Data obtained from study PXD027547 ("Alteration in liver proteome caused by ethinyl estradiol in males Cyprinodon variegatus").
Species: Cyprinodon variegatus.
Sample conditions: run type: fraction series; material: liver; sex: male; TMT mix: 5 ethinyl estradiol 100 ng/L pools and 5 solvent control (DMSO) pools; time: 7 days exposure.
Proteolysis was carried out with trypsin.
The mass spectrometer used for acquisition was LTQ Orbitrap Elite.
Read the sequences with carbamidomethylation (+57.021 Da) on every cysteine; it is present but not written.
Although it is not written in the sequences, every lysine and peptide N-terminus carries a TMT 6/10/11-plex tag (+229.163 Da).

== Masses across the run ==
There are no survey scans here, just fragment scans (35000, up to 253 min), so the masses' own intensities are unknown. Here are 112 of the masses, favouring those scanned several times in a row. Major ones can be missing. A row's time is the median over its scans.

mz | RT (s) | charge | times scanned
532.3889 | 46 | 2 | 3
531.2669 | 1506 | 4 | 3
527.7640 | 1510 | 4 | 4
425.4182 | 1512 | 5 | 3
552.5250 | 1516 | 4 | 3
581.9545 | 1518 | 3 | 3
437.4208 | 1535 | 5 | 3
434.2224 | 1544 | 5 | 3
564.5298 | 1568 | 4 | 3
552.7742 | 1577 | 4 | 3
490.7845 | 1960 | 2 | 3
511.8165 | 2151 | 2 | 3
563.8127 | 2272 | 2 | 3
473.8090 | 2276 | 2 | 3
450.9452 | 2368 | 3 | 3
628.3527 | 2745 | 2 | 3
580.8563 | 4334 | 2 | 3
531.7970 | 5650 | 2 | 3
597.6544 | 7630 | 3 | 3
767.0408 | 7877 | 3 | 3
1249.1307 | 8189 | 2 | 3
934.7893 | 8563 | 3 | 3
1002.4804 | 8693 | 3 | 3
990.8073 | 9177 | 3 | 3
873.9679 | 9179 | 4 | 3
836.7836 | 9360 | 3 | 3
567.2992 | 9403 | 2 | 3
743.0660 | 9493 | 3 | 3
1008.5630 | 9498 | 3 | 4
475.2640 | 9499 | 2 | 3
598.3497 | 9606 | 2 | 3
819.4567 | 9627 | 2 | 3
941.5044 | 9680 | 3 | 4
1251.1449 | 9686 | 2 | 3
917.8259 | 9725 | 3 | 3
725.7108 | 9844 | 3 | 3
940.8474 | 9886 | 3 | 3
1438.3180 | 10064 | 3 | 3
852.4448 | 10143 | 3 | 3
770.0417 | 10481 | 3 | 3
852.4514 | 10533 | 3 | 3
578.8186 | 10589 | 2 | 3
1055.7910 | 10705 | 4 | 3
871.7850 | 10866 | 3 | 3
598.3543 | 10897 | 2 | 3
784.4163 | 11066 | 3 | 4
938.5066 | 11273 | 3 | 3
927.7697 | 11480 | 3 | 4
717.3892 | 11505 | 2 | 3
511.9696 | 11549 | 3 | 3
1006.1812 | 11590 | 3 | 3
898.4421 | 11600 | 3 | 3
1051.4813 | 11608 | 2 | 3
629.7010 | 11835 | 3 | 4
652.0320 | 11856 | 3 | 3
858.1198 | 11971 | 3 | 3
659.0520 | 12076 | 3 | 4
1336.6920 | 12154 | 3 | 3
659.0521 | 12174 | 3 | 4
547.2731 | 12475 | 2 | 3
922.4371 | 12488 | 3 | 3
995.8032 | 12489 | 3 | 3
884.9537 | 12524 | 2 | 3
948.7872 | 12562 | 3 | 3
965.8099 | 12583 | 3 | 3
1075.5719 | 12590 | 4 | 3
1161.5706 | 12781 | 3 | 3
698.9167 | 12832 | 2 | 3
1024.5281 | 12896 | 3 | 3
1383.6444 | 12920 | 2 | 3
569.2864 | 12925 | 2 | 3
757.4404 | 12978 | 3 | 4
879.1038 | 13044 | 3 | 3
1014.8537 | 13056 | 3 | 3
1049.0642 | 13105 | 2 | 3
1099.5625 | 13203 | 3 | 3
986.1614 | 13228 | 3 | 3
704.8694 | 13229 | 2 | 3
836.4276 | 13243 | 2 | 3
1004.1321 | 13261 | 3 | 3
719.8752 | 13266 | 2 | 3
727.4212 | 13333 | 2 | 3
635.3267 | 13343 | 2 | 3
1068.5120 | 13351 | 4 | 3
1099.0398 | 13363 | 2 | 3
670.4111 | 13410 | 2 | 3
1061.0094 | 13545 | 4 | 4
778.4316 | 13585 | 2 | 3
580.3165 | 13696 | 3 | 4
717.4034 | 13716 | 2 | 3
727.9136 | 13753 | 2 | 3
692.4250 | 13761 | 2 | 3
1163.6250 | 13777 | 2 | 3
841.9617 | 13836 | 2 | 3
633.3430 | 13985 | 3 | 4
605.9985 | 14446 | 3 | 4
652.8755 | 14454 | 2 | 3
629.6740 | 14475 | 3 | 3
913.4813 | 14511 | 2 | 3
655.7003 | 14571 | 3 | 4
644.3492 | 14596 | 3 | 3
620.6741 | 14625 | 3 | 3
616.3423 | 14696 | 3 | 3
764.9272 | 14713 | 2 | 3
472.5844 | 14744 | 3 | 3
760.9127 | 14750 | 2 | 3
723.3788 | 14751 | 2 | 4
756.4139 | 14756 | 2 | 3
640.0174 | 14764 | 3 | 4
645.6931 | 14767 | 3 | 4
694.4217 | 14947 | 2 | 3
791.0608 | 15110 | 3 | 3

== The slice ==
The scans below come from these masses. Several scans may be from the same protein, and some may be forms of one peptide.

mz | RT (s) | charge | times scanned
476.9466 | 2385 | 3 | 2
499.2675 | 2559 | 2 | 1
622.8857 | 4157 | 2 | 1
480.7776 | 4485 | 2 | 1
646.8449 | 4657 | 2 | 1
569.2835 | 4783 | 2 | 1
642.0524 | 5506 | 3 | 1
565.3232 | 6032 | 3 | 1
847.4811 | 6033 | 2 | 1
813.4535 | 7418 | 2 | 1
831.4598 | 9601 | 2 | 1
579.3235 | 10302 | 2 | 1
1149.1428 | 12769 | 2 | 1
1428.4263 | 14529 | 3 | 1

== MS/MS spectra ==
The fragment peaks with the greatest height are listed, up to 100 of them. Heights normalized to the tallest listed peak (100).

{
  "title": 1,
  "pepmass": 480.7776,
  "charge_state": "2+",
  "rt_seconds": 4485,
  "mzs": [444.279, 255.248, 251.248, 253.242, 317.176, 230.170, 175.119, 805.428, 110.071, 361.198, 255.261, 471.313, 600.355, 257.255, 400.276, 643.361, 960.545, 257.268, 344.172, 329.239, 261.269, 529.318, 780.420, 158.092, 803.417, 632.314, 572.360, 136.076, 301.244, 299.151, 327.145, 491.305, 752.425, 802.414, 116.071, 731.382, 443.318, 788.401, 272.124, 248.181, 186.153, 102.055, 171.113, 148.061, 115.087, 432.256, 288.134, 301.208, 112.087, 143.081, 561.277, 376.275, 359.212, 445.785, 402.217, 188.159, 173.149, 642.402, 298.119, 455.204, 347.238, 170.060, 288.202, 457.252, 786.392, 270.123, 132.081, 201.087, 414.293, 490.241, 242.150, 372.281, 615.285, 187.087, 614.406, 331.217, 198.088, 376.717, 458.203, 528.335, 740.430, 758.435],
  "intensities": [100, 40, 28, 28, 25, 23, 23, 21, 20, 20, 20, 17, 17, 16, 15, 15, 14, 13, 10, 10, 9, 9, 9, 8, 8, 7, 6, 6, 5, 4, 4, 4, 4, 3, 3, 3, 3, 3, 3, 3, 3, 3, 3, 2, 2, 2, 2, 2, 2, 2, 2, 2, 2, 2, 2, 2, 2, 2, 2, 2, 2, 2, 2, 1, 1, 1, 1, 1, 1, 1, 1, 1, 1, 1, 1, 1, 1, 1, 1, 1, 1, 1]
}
Suggested sequence: VAASNNR
Estimated confidence: 0.40
Lower-ranked matches: something unlisted (0.60)
Protein: Contactin 3b (A0A3Q2EFI1), if the peptide is right
Ions assigned: 112.09 (imm R-NH3), 158.09 (y1-NH3+), 175.12 (y1+), 230.17 (intact tag), 301.24 (a1+), 329.24 (b1+), 372.28 (a2+), 400.28 (b2+), 443.32 (a3+), 471.31 (b3+), 490.24 (y4+), 561.28 (y5+), 615.29 (y6-NH3+), 632.31 (y6+), 960.55 (parent+)

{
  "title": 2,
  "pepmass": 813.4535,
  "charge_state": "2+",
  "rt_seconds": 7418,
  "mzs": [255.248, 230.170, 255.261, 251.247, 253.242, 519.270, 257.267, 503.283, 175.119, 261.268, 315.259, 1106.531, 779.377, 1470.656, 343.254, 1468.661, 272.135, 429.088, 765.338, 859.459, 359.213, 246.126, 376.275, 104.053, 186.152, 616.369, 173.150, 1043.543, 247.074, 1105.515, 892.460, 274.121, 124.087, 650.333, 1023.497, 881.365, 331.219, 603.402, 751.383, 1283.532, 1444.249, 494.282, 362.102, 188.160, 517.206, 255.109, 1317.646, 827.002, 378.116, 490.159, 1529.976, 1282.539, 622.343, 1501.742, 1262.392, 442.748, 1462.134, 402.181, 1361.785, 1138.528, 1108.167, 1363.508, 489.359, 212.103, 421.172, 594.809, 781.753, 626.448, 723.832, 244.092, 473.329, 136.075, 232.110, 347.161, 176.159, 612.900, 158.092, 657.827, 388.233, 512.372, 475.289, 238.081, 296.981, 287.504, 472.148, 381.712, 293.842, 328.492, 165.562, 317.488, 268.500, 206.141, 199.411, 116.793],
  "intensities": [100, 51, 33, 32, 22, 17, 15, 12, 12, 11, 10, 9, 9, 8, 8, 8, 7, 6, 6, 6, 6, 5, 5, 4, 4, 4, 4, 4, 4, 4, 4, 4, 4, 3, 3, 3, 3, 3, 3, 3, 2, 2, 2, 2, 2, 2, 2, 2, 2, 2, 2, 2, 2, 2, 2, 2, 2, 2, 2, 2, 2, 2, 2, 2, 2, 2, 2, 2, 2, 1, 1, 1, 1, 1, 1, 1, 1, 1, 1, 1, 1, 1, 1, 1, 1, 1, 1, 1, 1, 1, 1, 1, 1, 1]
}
Suggested sequence: EYQELMNIK
Estimated confidence: 0.90
Protein: Keratin 5 (A0A3Q2DBD7) (or a close relative)
Ions assigned: 104.05 (imm M), 136.08 (imm Y), 230.17 (intact tag), 331.22 (a1+), 359.21 (b1+), 376.28 (y1+), 489.36 (y2+), 494.28 (a2+), 603.40 (y3+), 622.34 (a3+), 650.33 (b3+), 751.38 (a4+), 779.38 (b4+), 892.46 (b5+), 1023.50 (b6+)
Further peaks fit a co-eluting peptide: ICIQDMDMVNR (2+), giving 175.12 (y1+), 503.28 (b2+), 519.27 (y4+), 616.37 (b3+), 765.34 (y6+), 859.46 (b5+), 1105.52 (b7+)

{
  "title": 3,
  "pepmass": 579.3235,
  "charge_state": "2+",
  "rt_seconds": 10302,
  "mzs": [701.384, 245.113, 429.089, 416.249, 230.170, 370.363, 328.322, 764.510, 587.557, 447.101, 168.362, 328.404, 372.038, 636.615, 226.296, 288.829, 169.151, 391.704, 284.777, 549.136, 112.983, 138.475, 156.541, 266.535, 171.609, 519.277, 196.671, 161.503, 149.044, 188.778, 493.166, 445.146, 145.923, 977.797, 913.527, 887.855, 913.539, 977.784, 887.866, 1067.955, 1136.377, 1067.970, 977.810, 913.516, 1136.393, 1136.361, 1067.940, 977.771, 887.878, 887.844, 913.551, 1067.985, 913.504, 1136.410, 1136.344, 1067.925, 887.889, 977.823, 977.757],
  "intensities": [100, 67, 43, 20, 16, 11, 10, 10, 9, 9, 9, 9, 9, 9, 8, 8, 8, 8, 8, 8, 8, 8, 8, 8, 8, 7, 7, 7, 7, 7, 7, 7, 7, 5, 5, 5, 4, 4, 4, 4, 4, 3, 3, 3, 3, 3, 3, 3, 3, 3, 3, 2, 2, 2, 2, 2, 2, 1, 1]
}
Suggested sequence: WIGDIVPE
Estimated confidence: 0.85
Lower-ranked matches: something unlisted (0.15)
Protein: CutA divalent cation tolerance homolog (CUTA, A0A3Q2CUT2)
Ions assigned: 230.17 (intact tag), 245.11 (y2+), 416.25 (b1+), 701.38 (b4+), 913.54 (b6+)

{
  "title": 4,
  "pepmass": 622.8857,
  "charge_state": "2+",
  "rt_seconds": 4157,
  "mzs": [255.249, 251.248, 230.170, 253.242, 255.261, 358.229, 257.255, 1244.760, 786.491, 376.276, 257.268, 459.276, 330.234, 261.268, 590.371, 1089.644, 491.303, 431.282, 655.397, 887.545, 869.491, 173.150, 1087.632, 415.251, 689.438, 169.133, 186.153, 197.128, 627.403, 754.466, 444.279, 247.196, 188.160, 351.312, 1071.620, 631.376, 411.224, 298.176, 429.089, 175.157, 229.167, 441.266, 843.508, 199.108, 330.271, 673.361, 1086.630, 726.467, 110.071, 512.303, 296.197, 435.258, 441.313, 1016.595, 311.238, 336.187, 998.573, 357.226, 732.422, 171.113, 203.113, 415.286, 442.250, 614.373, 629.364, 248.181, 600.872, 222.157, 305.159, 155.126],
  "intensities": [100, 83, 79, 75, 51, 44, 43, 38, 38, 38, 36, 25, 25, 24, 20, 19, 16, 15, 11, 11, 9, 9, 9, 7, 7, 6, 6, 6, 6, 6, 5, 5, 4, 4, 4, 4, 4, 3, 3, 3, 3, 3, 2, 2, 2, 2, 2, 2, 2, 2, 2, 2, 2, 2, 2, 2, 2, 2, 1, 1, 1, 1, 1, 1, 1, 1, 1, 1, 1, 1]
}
Suggested sequence: QTPVVDK
Estimated confidence: 0.99
Protein: NADH dehydrogenase [ubiquinone] 1 beta subcomplex subunit 10 (A0A3Q2CAA4)
Ions assigned: 230.17 (intact tag), 296.20 (PVV internal), 298.18 (TPV internal), 330.23 (a1+), 358.23 (b1+), 376.28 (y1+), 411.22 (PVVD internal), 431.28 (a2+), 441.27 (b2-H2O+), 442.25 (b2-NH3+), 459.28 (b2+), 491.30 (y2+), 590.37 (y3+), 614.37 (parent-NH3++), 627.40 (a4+), 655.40 (b4+), 689.44 (y4+), 726.47 (a5+), 754.47 (b5+), 786.49 (y5+), 869.49 (b6+), 887.55 (y6+), 1244.76 (parent+)

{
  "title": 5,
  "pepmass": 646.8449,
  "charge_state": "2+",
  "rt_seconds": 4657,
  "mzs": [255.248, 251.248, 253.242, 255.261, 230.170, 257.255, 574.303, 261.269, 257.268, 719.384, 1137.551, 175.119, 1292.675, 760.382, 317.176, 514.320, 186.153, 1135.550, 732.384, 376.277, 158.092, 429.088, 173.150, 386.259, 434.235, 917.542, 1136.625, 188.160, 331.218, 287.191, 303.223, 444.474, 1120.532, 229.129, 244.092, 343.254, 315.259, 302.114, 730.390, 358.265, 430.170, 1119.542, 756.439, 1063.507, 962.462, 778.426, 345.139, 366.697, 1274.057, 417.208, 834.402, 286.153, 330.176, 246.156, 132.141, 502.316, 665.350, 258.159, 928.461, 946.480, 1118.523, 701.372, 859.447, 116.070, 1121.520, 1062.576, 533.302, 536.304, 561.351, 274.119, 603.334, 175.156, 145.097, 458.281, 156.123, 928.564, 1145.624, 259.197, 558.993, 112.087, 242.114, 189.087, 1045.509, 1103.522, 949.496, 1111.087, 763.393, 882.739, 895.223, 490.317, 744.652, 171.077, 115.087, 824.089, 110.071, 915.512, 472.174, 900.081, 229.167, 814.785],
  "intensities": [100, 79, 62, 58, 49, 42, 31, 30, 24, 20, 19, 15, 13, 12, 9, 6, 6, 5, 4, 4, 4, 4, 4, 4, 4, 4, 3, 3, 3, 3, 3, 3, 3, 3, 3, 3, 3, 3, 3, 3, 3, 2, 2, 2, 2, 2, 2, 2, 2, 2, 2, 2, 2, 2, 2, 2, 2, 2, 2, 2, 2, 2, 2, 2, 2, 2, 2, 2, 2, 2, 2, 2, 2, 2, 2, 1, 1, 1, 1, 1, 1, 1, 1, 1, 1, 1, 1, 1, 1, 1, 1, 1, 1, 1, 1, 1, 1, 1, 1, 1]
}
Suggested sequence: TQDWVSTAR
Estimated confidence: 0.99
Protein: Endoplasmic reticulum membrane protein complex subunit 7 (A0A3Q2D870)
Ions assigned: 112.09 (imm R-NH3), 158.09 (y1-NH3+), 175.12 (y1+), 229.13 (y2-NH3+), 230.17 (intact tag), 246.16 (y2+), 303.22 (a1+), 330.18 (y3-NH3+), 331.22 (b1+), 417.21 (y4-NH3+), 434.24 (y4+), 533.30 (y5+), 574.30 (b3+), 701.37 (y6-H2O+), 719.38 (y6+), 732.38 (a4+), 760.38 (b4+), 834.40 (y7+), 859.45 (b5+), 928.46 (b6-H2O+), 946.48 (b6+), 962.46 (y8+), 1292.68 (parent+)

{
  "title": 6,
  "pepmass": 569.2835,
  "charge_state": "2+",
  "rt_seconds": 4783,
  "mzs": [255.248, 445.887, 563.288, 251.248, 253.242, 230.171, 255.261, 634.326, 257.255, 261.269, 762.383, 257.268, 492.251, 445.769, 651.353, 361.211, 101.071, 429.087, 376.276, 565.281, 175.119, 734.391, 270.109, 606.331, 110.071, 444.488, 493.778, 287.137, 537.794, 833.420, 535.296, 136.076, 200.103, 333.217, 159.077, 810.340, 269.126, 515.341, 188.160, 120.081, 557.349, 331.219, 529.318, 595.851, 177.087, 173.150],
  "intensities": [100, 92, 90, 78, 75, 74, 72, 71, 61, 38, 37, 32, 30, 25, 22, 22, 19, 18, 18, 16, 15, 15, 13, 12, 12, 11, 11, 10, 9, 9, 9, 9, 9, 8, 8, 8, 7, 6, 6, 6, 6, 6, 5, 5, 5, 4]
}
Suggested sequence: MMAAQAQSA
Estimated confidence: 0.99
Protein: NADH dehydrogenase [ubiquinone] 1 beta subcomplex subunit 10 (A0A3Q2CAA4)
Ions assigned: 101.07 (imm Q), 159.08 (y2-H2O+), 177.09 (y2+), 230.17 (intact tag), 287.14 (y3-H2O+), 333.22 (a1+), 361.21 (b1+), 492.25 (b2+), 535.30 (a3+), 563.29 (b3+), 606.33 (a4+), 634.33 (b4+), 734.39 (a5+), 762.38 (b5+), 833.42 (b6+)

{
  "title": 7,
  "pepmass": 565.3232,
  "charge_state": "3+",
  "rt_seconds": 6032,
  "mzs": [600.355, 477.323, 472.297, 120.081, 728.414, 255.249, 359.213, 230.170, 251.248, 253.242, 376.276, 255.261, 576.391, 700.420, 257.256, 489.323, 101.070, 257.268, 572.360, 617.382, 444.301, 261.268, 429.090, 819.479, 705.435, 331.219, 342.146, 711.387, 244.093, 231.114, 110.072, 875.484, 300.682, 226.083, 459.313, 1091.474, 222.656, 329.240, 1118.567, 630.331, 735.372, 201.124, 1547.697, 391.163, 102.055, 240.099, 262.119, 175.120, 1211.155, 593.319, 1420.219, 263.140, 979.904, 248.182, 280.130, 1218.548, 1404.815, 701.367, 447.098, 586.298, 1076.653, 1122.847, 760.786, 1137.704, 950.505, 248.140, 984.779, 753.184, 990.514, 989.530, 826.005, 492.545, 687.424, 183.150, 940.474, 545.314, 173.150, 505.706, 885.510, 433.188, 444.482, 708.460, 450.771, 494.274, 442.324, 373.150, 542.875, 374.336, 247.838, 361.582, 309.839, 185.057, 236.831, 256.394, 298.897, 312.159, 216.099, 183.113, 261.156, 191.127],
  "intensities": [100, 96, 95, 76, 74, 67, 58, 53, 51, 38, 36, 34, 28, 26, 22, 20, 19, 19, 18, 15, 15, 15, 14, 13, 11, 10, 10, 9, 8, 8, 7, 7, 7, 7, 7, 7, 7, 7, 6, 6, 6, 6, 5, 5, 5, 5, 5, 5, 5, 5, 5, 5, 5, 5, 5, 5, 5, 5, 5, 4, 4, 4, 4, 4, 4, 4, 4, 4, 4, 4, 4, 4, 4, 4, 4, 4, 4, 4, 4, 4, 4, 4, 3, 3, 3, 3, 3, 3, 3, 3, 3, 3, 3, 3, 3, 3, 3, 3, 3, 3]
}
Suggested sequence: EIQQFNEVTK
Estimated confidence: 0.99
Protein: NADH dehydrogenase [ubiquinone] 1 beta subcomplex subunit 10 (A0A3Q2CAA4)
Ions assigned: 101.07 (imm Q), 102.06 (imm E), 120.08 (imm F), 183.11 (VT-H2O internal), 201.12 (VT internal), 216.10 (NE-CO internal), 226.08 (NE-H2O internal), 230.17 (intact tag), 244.09 (NE internal), 262.12 (FN internal), 331.22 (a1+), 359.21 (b1+), 373.15 (FNE-H2O internal), 376.28 (y1+), 391.16 (FNE internal), 444.30 (a2+), 459.31 (y2-H2O+), 472.30 (b2+), 477.32 (y2+), 572.36 (a3+), 576.39 (y3+), 600.36 (b3+), 687.42 (y4-H2O+), 700.42 (a4+), 705.44 (y4+), 711.39 (b4-NH3+), 728.41 (b4+), 819.48 (y5+), 875.48 (b5+), 989.53 (b6+), 1118.57 (b7+)

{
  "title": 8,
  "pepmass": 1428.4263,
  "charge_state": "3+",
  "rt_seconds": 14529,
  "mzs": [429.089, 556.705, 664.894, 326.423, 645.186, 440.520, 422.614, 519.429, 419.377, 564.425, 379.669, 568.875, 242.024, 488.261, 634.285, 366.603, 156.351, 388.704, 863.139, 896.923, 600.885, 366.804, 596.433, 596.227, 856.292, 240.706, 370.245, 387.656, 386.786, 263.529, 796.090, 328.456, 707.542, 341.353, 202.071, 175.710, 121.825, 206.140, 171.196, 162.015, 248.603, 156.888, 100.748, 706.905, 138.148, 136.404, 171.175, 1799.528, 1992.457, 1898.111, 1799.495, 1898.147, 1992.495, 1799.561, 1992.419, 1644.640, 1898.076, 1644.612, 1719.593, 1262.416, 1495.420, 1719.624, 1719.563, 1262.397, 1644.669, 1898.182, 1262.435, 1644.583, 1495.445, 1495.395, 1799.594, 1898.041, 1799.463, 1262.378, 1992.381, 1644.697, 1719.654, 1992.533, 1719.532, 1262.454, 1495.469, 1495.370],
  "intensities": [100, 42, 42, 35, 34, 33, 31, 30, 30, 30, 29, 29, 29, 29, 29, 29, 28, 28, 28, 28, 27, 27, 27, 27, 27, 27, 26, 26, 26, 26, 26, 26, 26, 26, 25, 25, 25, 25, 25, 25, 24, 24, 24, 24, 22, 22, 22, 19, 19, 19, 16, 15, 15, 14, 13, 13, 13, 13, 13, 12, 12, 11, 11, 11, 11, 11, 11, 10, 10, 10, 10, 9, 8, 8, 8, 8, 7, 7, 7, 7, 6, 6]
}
Suggested sequence: unknown

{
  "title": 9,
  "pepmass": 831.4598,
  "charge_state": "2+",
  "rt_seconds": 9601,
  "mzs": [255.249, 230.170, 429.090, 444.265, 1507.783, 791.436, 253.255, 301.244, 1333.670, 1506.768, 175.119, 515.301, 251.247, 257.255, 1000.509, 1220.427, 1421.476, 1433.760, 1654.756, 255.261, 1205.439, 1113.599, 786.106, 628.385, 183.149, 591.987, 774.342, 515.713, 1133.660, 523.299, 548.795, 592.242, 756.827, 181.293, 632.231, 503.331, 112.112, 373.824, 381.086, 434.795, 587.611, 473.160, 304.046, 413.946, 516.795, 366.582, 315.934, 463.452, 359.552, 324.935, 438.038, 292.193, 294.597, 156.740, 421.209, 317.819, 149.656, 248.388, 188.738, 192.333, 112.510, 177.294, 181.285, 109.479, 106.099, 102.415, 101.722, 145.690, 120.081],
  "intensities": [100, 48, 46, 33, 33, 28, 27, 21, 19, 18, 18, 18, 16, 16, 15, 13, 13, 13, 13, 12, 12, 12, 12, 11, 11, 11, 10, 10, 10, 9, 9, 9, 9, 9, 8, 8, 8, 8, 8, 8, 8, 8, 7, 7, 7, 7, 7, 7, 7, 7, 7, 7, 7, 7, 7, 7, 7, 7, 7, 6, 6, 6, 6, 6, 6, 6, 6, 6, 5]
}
Suggested sequence: VDALQDEINFLR
Estimated confidence: 0.99
Protein: Keratin 5 (A0A3Q2DBD7) (or a close relative)
Ions assigned: 120.08 (imm F), 175.12 (y1+), 230.17 (intact tag), 301.24 (a1+), 444.27 (b2+), 515.30 (b3+), 628.39 (b4+), 791.44 (y6+), 1000.51 (b7+), 1113.60 (b8+), 1333.67 (y11+)

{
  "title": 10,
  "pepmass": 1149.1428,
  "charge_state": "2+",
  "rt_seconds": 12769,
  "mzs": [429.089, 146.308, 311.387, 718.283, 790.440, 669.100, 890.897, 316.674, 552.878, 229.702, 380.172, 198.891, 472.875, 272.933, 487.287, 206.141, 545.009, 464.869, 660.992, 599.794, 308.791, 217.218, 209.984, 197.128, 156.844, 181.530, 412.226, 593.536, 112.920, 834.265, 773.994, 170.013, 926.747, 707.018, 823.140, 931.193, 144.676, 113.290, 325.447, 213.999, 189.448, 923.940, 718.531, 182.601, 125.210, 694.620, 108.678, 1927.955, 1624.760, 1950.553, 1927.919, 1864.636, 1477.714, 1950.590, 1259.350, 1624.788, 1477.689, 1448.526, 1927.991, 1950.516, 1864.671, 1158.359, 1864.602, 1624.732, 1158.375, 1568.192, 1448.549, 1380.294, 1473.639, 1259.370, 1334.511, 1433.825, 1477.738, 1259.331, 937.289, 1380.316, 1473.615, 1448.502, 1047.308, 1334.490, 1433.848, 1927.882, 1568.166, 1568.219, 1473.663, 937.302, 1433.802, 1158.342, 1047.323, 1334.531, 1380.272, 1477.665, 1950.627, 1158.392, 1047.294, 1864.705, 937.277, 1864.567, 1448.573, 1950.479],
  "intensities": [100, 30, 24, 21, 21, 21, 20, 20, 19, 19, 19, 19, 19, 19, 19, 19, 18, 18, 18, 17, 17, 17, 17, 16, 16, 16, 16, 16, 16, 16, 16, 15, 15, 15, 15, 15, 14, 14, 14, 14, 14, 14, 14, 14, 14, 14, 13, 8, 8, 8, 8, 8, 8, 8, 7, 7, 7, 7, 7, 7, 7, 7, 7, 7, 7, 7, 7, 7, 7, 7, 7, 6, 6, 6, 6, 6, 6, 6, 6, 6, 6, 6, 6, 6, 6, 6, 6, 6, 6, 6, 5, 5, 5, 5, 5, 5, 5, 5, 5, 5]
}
Suggested sequence: unassigned

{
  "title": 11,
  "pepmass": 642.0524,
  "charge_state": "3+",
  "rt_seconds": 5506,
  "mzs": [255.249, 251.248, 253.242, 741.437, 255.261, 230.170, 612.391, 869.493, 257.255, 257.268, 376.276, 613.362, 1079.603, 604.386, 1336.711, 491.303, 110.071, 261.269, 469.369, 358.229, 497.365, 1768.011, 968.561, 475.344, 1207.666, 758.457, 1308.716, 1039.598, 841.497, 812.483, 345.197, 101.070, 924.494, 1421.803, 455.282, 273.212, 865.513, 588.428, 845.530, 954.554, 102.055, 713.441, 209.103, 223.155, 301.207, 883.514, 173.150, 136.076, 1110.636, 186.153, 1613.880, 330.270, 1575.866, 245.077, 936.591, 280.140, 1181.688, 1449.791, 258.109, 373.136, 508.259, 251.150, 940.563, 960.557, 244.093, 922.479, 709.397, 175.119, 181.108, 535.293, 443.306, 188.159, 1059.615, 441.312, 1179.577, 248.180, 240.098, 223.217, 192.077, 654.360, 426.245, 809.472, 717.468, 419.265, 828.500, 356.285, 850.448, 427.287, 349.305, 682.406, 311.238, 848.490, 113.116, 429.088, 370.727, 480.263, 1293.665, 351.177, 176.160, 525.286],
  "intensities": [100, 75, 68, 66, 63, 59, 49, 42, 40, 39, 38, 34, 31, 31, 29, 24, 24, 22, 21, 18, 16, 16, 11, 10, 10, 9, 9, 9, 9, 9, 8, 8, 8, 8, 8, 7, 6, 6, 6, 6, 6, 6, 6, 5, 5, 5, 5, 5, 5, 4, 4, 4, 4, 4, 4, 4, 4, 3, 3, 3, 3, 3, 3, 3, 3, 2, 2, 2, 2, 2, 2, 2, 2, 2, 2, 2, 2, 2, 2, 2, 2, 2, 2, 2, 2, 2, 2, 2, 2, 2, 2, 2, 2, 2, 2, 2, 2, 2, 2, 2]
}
Suggested sequence: DYKVDQEIVK
Estimated confidence: 0.90
Protein: NADH dehydrogenase [ubiquinone] 1 beta subcomplex subunit 10 (A0A3Q2CAA4)
Ions assigned: 101.07 (imm Q), 102.06 (imm E), 136.08 (imm Y), 230.17 (intact tag), 345.20 (b1+), 376.28 (y1+), 475.34 (y2+), 480.26 (a2+), 508.26 (b2+), 588.43 (y3+), 717.47 (y4+), 828.50 (y5-NH3+), 845.53 (y5+), 848.49 (b3-NH3+), 865.51 (b3+), 960.56 (y6+), 1059.62 (y7+), 1079.60 (b5+), 1207.67 (b6+), 1308.72 (a7+), 1336.71 (b7+), 1421.80 (a8+), 1449.79 (b8+)

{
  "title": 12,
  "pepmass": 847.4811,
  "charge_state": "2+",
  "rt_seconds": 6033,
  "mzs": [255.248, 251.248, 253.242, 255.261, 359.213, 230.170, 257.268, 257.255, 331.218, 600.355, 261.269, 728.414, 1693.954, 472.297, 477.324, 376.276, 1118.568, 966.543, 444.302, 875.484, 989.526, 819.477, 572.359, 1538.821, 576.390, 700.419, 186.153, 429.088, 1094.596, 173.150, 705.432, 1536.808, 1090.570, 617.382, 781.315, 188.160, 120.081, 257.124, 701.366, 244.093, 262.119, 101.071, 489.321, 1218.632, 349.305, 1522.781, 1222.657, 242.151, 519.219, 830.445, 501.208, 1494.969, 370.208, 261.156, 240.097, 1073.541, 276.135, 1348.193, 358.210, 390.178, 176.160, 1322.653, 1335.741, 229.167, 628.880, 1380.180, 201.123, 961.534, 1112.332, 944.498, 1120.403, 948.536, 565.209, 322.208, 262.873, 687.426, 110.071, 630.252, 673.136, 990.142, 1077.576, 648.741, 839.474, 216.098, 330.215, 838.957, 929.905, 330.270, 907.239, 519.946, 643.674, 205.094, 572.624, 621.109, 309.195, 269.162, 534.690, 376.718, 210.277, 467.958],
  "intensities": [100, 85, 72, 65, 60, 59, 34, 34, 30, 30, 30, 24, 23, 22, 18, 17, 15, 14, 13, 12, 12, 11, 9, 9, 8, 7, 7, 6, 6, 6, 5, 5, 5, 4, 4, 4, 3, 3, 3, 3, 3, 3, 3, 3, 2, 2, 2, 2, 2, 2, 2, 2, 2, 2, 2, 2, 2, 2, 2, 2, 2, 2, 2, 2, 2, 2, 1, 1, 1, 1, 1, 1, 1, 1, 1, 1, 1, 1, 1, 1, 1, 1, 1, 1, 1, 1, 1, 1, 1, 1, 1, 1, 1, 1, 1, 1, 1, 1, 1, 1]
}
The same neutral mass as scan 7, in a different charge state and at about the same time. Shared peaks include scan 7's b5+, b6+, b7+, y1+, y2+, y3+, y4+ and y5+.
Suggested sequence: EIQQFNEVTK
Estimated confidence: 0.99
Protein: NADH dehydrogenase [ubiquinone] 1 beta subcomplex subunit 10 (A0A3Q2CAA4)
Ions assigned: 101.07 (imm Q), 120.08 (imm F), 230.17 (intact tag), 331.22 (a1+), 359.21 (b1+), 370.21 (IQQ internal), 376.28 (y1+), 390.18 (QFN internal), 444.30 (a2+), 472.30 (b2+), 477.32 (y2+), 519.22 (QFNE internal), 572.36 (a3+), 576.39 (y3+), 600.36 (b3+), 687.43 (y4-H2O+), 700.42 (a4+), 705.43 (y4+), 728.41 (b4+), 819.48 (y5+), 838.96 (parent-NH3++), 875.48 (b5+), 948.54 (y6-H2O+), 961.53 (a6+), 966.54 (y6+), 989.53 (b6+), 1077.58 (y7-NH3+), 1090.57 (a7+), 1094.60 (y7+), 1118.57 (b7+), 1222.66 (y8+), 1335.74 (y9+), 1693.95 (parent+)

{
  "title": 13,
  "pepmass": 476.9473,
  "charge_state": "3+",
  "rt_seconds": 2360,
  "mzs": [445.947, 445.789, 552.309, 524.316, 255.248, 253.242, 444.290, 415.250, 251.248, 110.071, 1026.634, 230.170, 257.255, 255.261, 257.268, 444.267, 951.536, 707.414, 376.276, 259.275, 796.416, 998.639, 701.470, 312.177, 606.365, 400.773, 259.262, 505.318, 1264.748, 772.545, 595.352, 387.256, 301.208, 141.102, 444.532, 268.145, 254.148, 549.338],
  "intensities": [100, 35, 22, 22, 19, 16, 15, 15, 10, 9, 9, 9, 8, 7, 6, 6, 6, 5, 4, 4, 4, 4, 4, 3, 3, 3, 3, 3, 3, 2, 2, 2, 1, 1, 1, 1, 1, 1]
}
Suggested sequence: ANHAVTTEK
Estimated confidence: 0.99
Protein: 14 kDa phosphohistidine phosphatase (A0A3Q2FCW4)
Ions assigned: 110.07 (imm H), 230.17 (intact tag), 268.15 (b3-NH3++), 301.21 (b1+), 312.18 (b4++), 376.28 (y1+), 387.26 (a2+), 415.25 (b2+), 505.32 (y2+), 524.32 (a3+), 552.31 (b3+), 606.37 (y3+), 707.41 (y4+)

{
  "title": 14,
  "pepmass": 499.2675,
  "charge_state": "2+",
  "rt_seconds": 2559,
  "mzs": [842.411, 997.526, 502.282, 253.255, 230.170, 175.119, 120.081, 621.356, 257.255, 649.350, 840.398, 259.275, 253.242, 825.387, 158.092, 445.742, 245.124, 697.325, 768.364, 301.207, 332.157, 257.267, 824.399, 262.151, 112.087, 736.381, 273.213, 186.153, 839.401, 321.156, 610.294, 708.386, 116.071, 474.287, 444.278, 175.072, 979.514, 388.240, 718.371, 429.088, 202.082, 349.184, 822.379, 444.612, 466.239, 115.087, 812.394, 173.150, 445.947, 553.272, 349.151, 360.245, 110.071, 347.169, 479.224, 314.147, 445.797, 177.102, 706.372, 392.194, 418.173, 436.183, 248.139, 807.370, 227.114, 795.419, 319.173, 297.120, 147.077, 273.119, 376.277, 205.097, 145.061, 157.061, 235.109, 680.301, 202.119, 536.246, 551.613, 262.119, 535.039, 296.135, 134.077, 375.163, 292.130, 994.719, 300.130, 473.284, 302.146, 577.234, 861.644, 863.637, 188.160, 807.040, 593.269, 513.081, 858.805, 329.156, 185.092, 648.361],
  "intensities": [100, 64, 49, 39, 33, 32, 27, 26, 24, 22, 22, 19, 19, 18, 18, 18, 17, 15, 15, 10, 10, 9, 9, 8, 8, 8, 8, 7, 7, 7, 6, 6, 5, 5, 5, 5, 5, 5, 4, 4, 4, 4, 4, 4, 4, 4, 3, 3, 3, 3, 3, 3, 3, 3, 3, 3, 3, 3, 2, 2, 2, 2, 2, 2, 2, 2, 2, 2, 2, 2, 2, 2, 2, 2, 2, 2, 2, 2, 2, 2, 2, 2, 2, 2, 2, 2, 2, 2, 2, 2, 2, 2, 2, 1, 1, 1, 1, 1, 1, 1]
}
Suggested sequence: ASGGFSSR
Estimated confidence: 0.95
Protein: Keratin 5 (A0A3Q2DBD7) (or a close relative)
Ions assigned: 112.09 (imm R-NH3), 120.08 (imm F), 158.09 (y1-NH3+), 175.12 (y1+), 202.08 (SGG internal), 230.17 (intact tag), 245.12 (y2-NH3+), 262.12 (GGF internal), 262.15 (y2+), 273.21 (a1+), 292.13 (GFS internal), 301.21 (b1+), 332.16 (y3-NH3+), 349.15 (SGGF internal), 349.18 (y3+), 360.25 (a2+), 388.24 (b2+), 474.29 (a4+), 479.22 (y4-NH3+), 502.28 (b4+), 536.25 (y5-NH3+), 553.27 (y5+), 593.27 (y6-NH3+), 610.29 (y6+), 621.36 (a5+), 649.35 (b5+), 680.30 (y7-NH3+), 697.33 (y7+), 708.39 (a6+), 718.37 (b6-H2O+), 736.38 (b6+), 997.53 (parent+)

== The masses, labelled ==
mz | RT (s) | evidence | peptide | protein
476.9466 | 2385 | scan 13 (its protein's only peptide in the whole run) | ANHAVTTEK | 14 kDa phosphohistidine phosphatase (A0A3Q2FCW4) (rests on one peptide)
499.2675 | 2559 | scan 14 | ASGGFSSR | Keratin 5 (A0A3Q2DBD7) (or a close relative)
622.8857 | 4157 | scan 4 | QTPVVDK | NADH dehydrogenase [ubiquinone] 1 beta subcomplex subunit 10 (A0A3Q2CAA4)
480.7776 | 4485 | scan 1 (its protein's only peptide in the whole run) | VAASNNR (only a guess) | Contactin 3b (A0A3Q2EFI1), if the peptide is right (rests on one peptide)
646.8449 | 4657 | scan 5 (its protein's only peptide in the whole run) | TQDWVSTAR | Endoplasmic reticulum membrane protein complex subunit 7 (A0A3Q2D870) (rests on one peptide)
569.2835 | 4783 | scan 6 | MMAAQAQSA | NADH dehydrogenase [ubiquinone] 1 beta subcomplex subunit 10 (A0A3Q2CAA4)
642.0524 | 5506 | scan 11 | DYKVDQEIVK | NADH dehydrogenase [ubiquinone] 1 beta subcomplex subunit 10 (A0A3Q2CAA4)
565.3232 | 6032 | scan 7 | EIQQFNEVTK | NADH dehydrogenase [ubiquinone] 1 beta subcomplex subunit 10 (A0A3Q2CAA4)
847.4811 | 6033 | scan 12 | EIQQFNEVTK | NADH dehydrogenase [ubiquinone] 1 beta subcomplex subunit 10 (A0A3Q2CAA4)
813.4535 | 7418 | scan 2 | EYQELMNIK | Keratin 5 (A0A3Q2DBD7) (or a close relative)
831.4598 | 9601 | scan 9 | VDALQDEINFLR | Keratin 5 (A0A3Q2DBD7) (or a close relative)
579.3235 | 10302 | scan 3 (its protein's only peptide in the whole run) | WIGDIVPE | CUTA (rests on one peptide)
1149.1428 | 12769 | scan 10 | unknown | -
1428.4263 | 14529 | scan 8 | unknown | -

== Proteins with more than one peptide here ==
- Scans 2, 9 and 14: 3 peptides of Keratin 5 (A0A3Q2DBD7). These scans cover residues 31-38, 269-280 and 428-436 of its 535 residues.
- Scans 4, 6, 7, 11 and 12: 4 peptides of NADH dehydrogenase [ubiquinone] 1 beta subcomplex subunit 10 (A0A3Q2CAA4). These scans cover residues 54-60, 133-142, 166-175 and 201-209 of its 209 residues.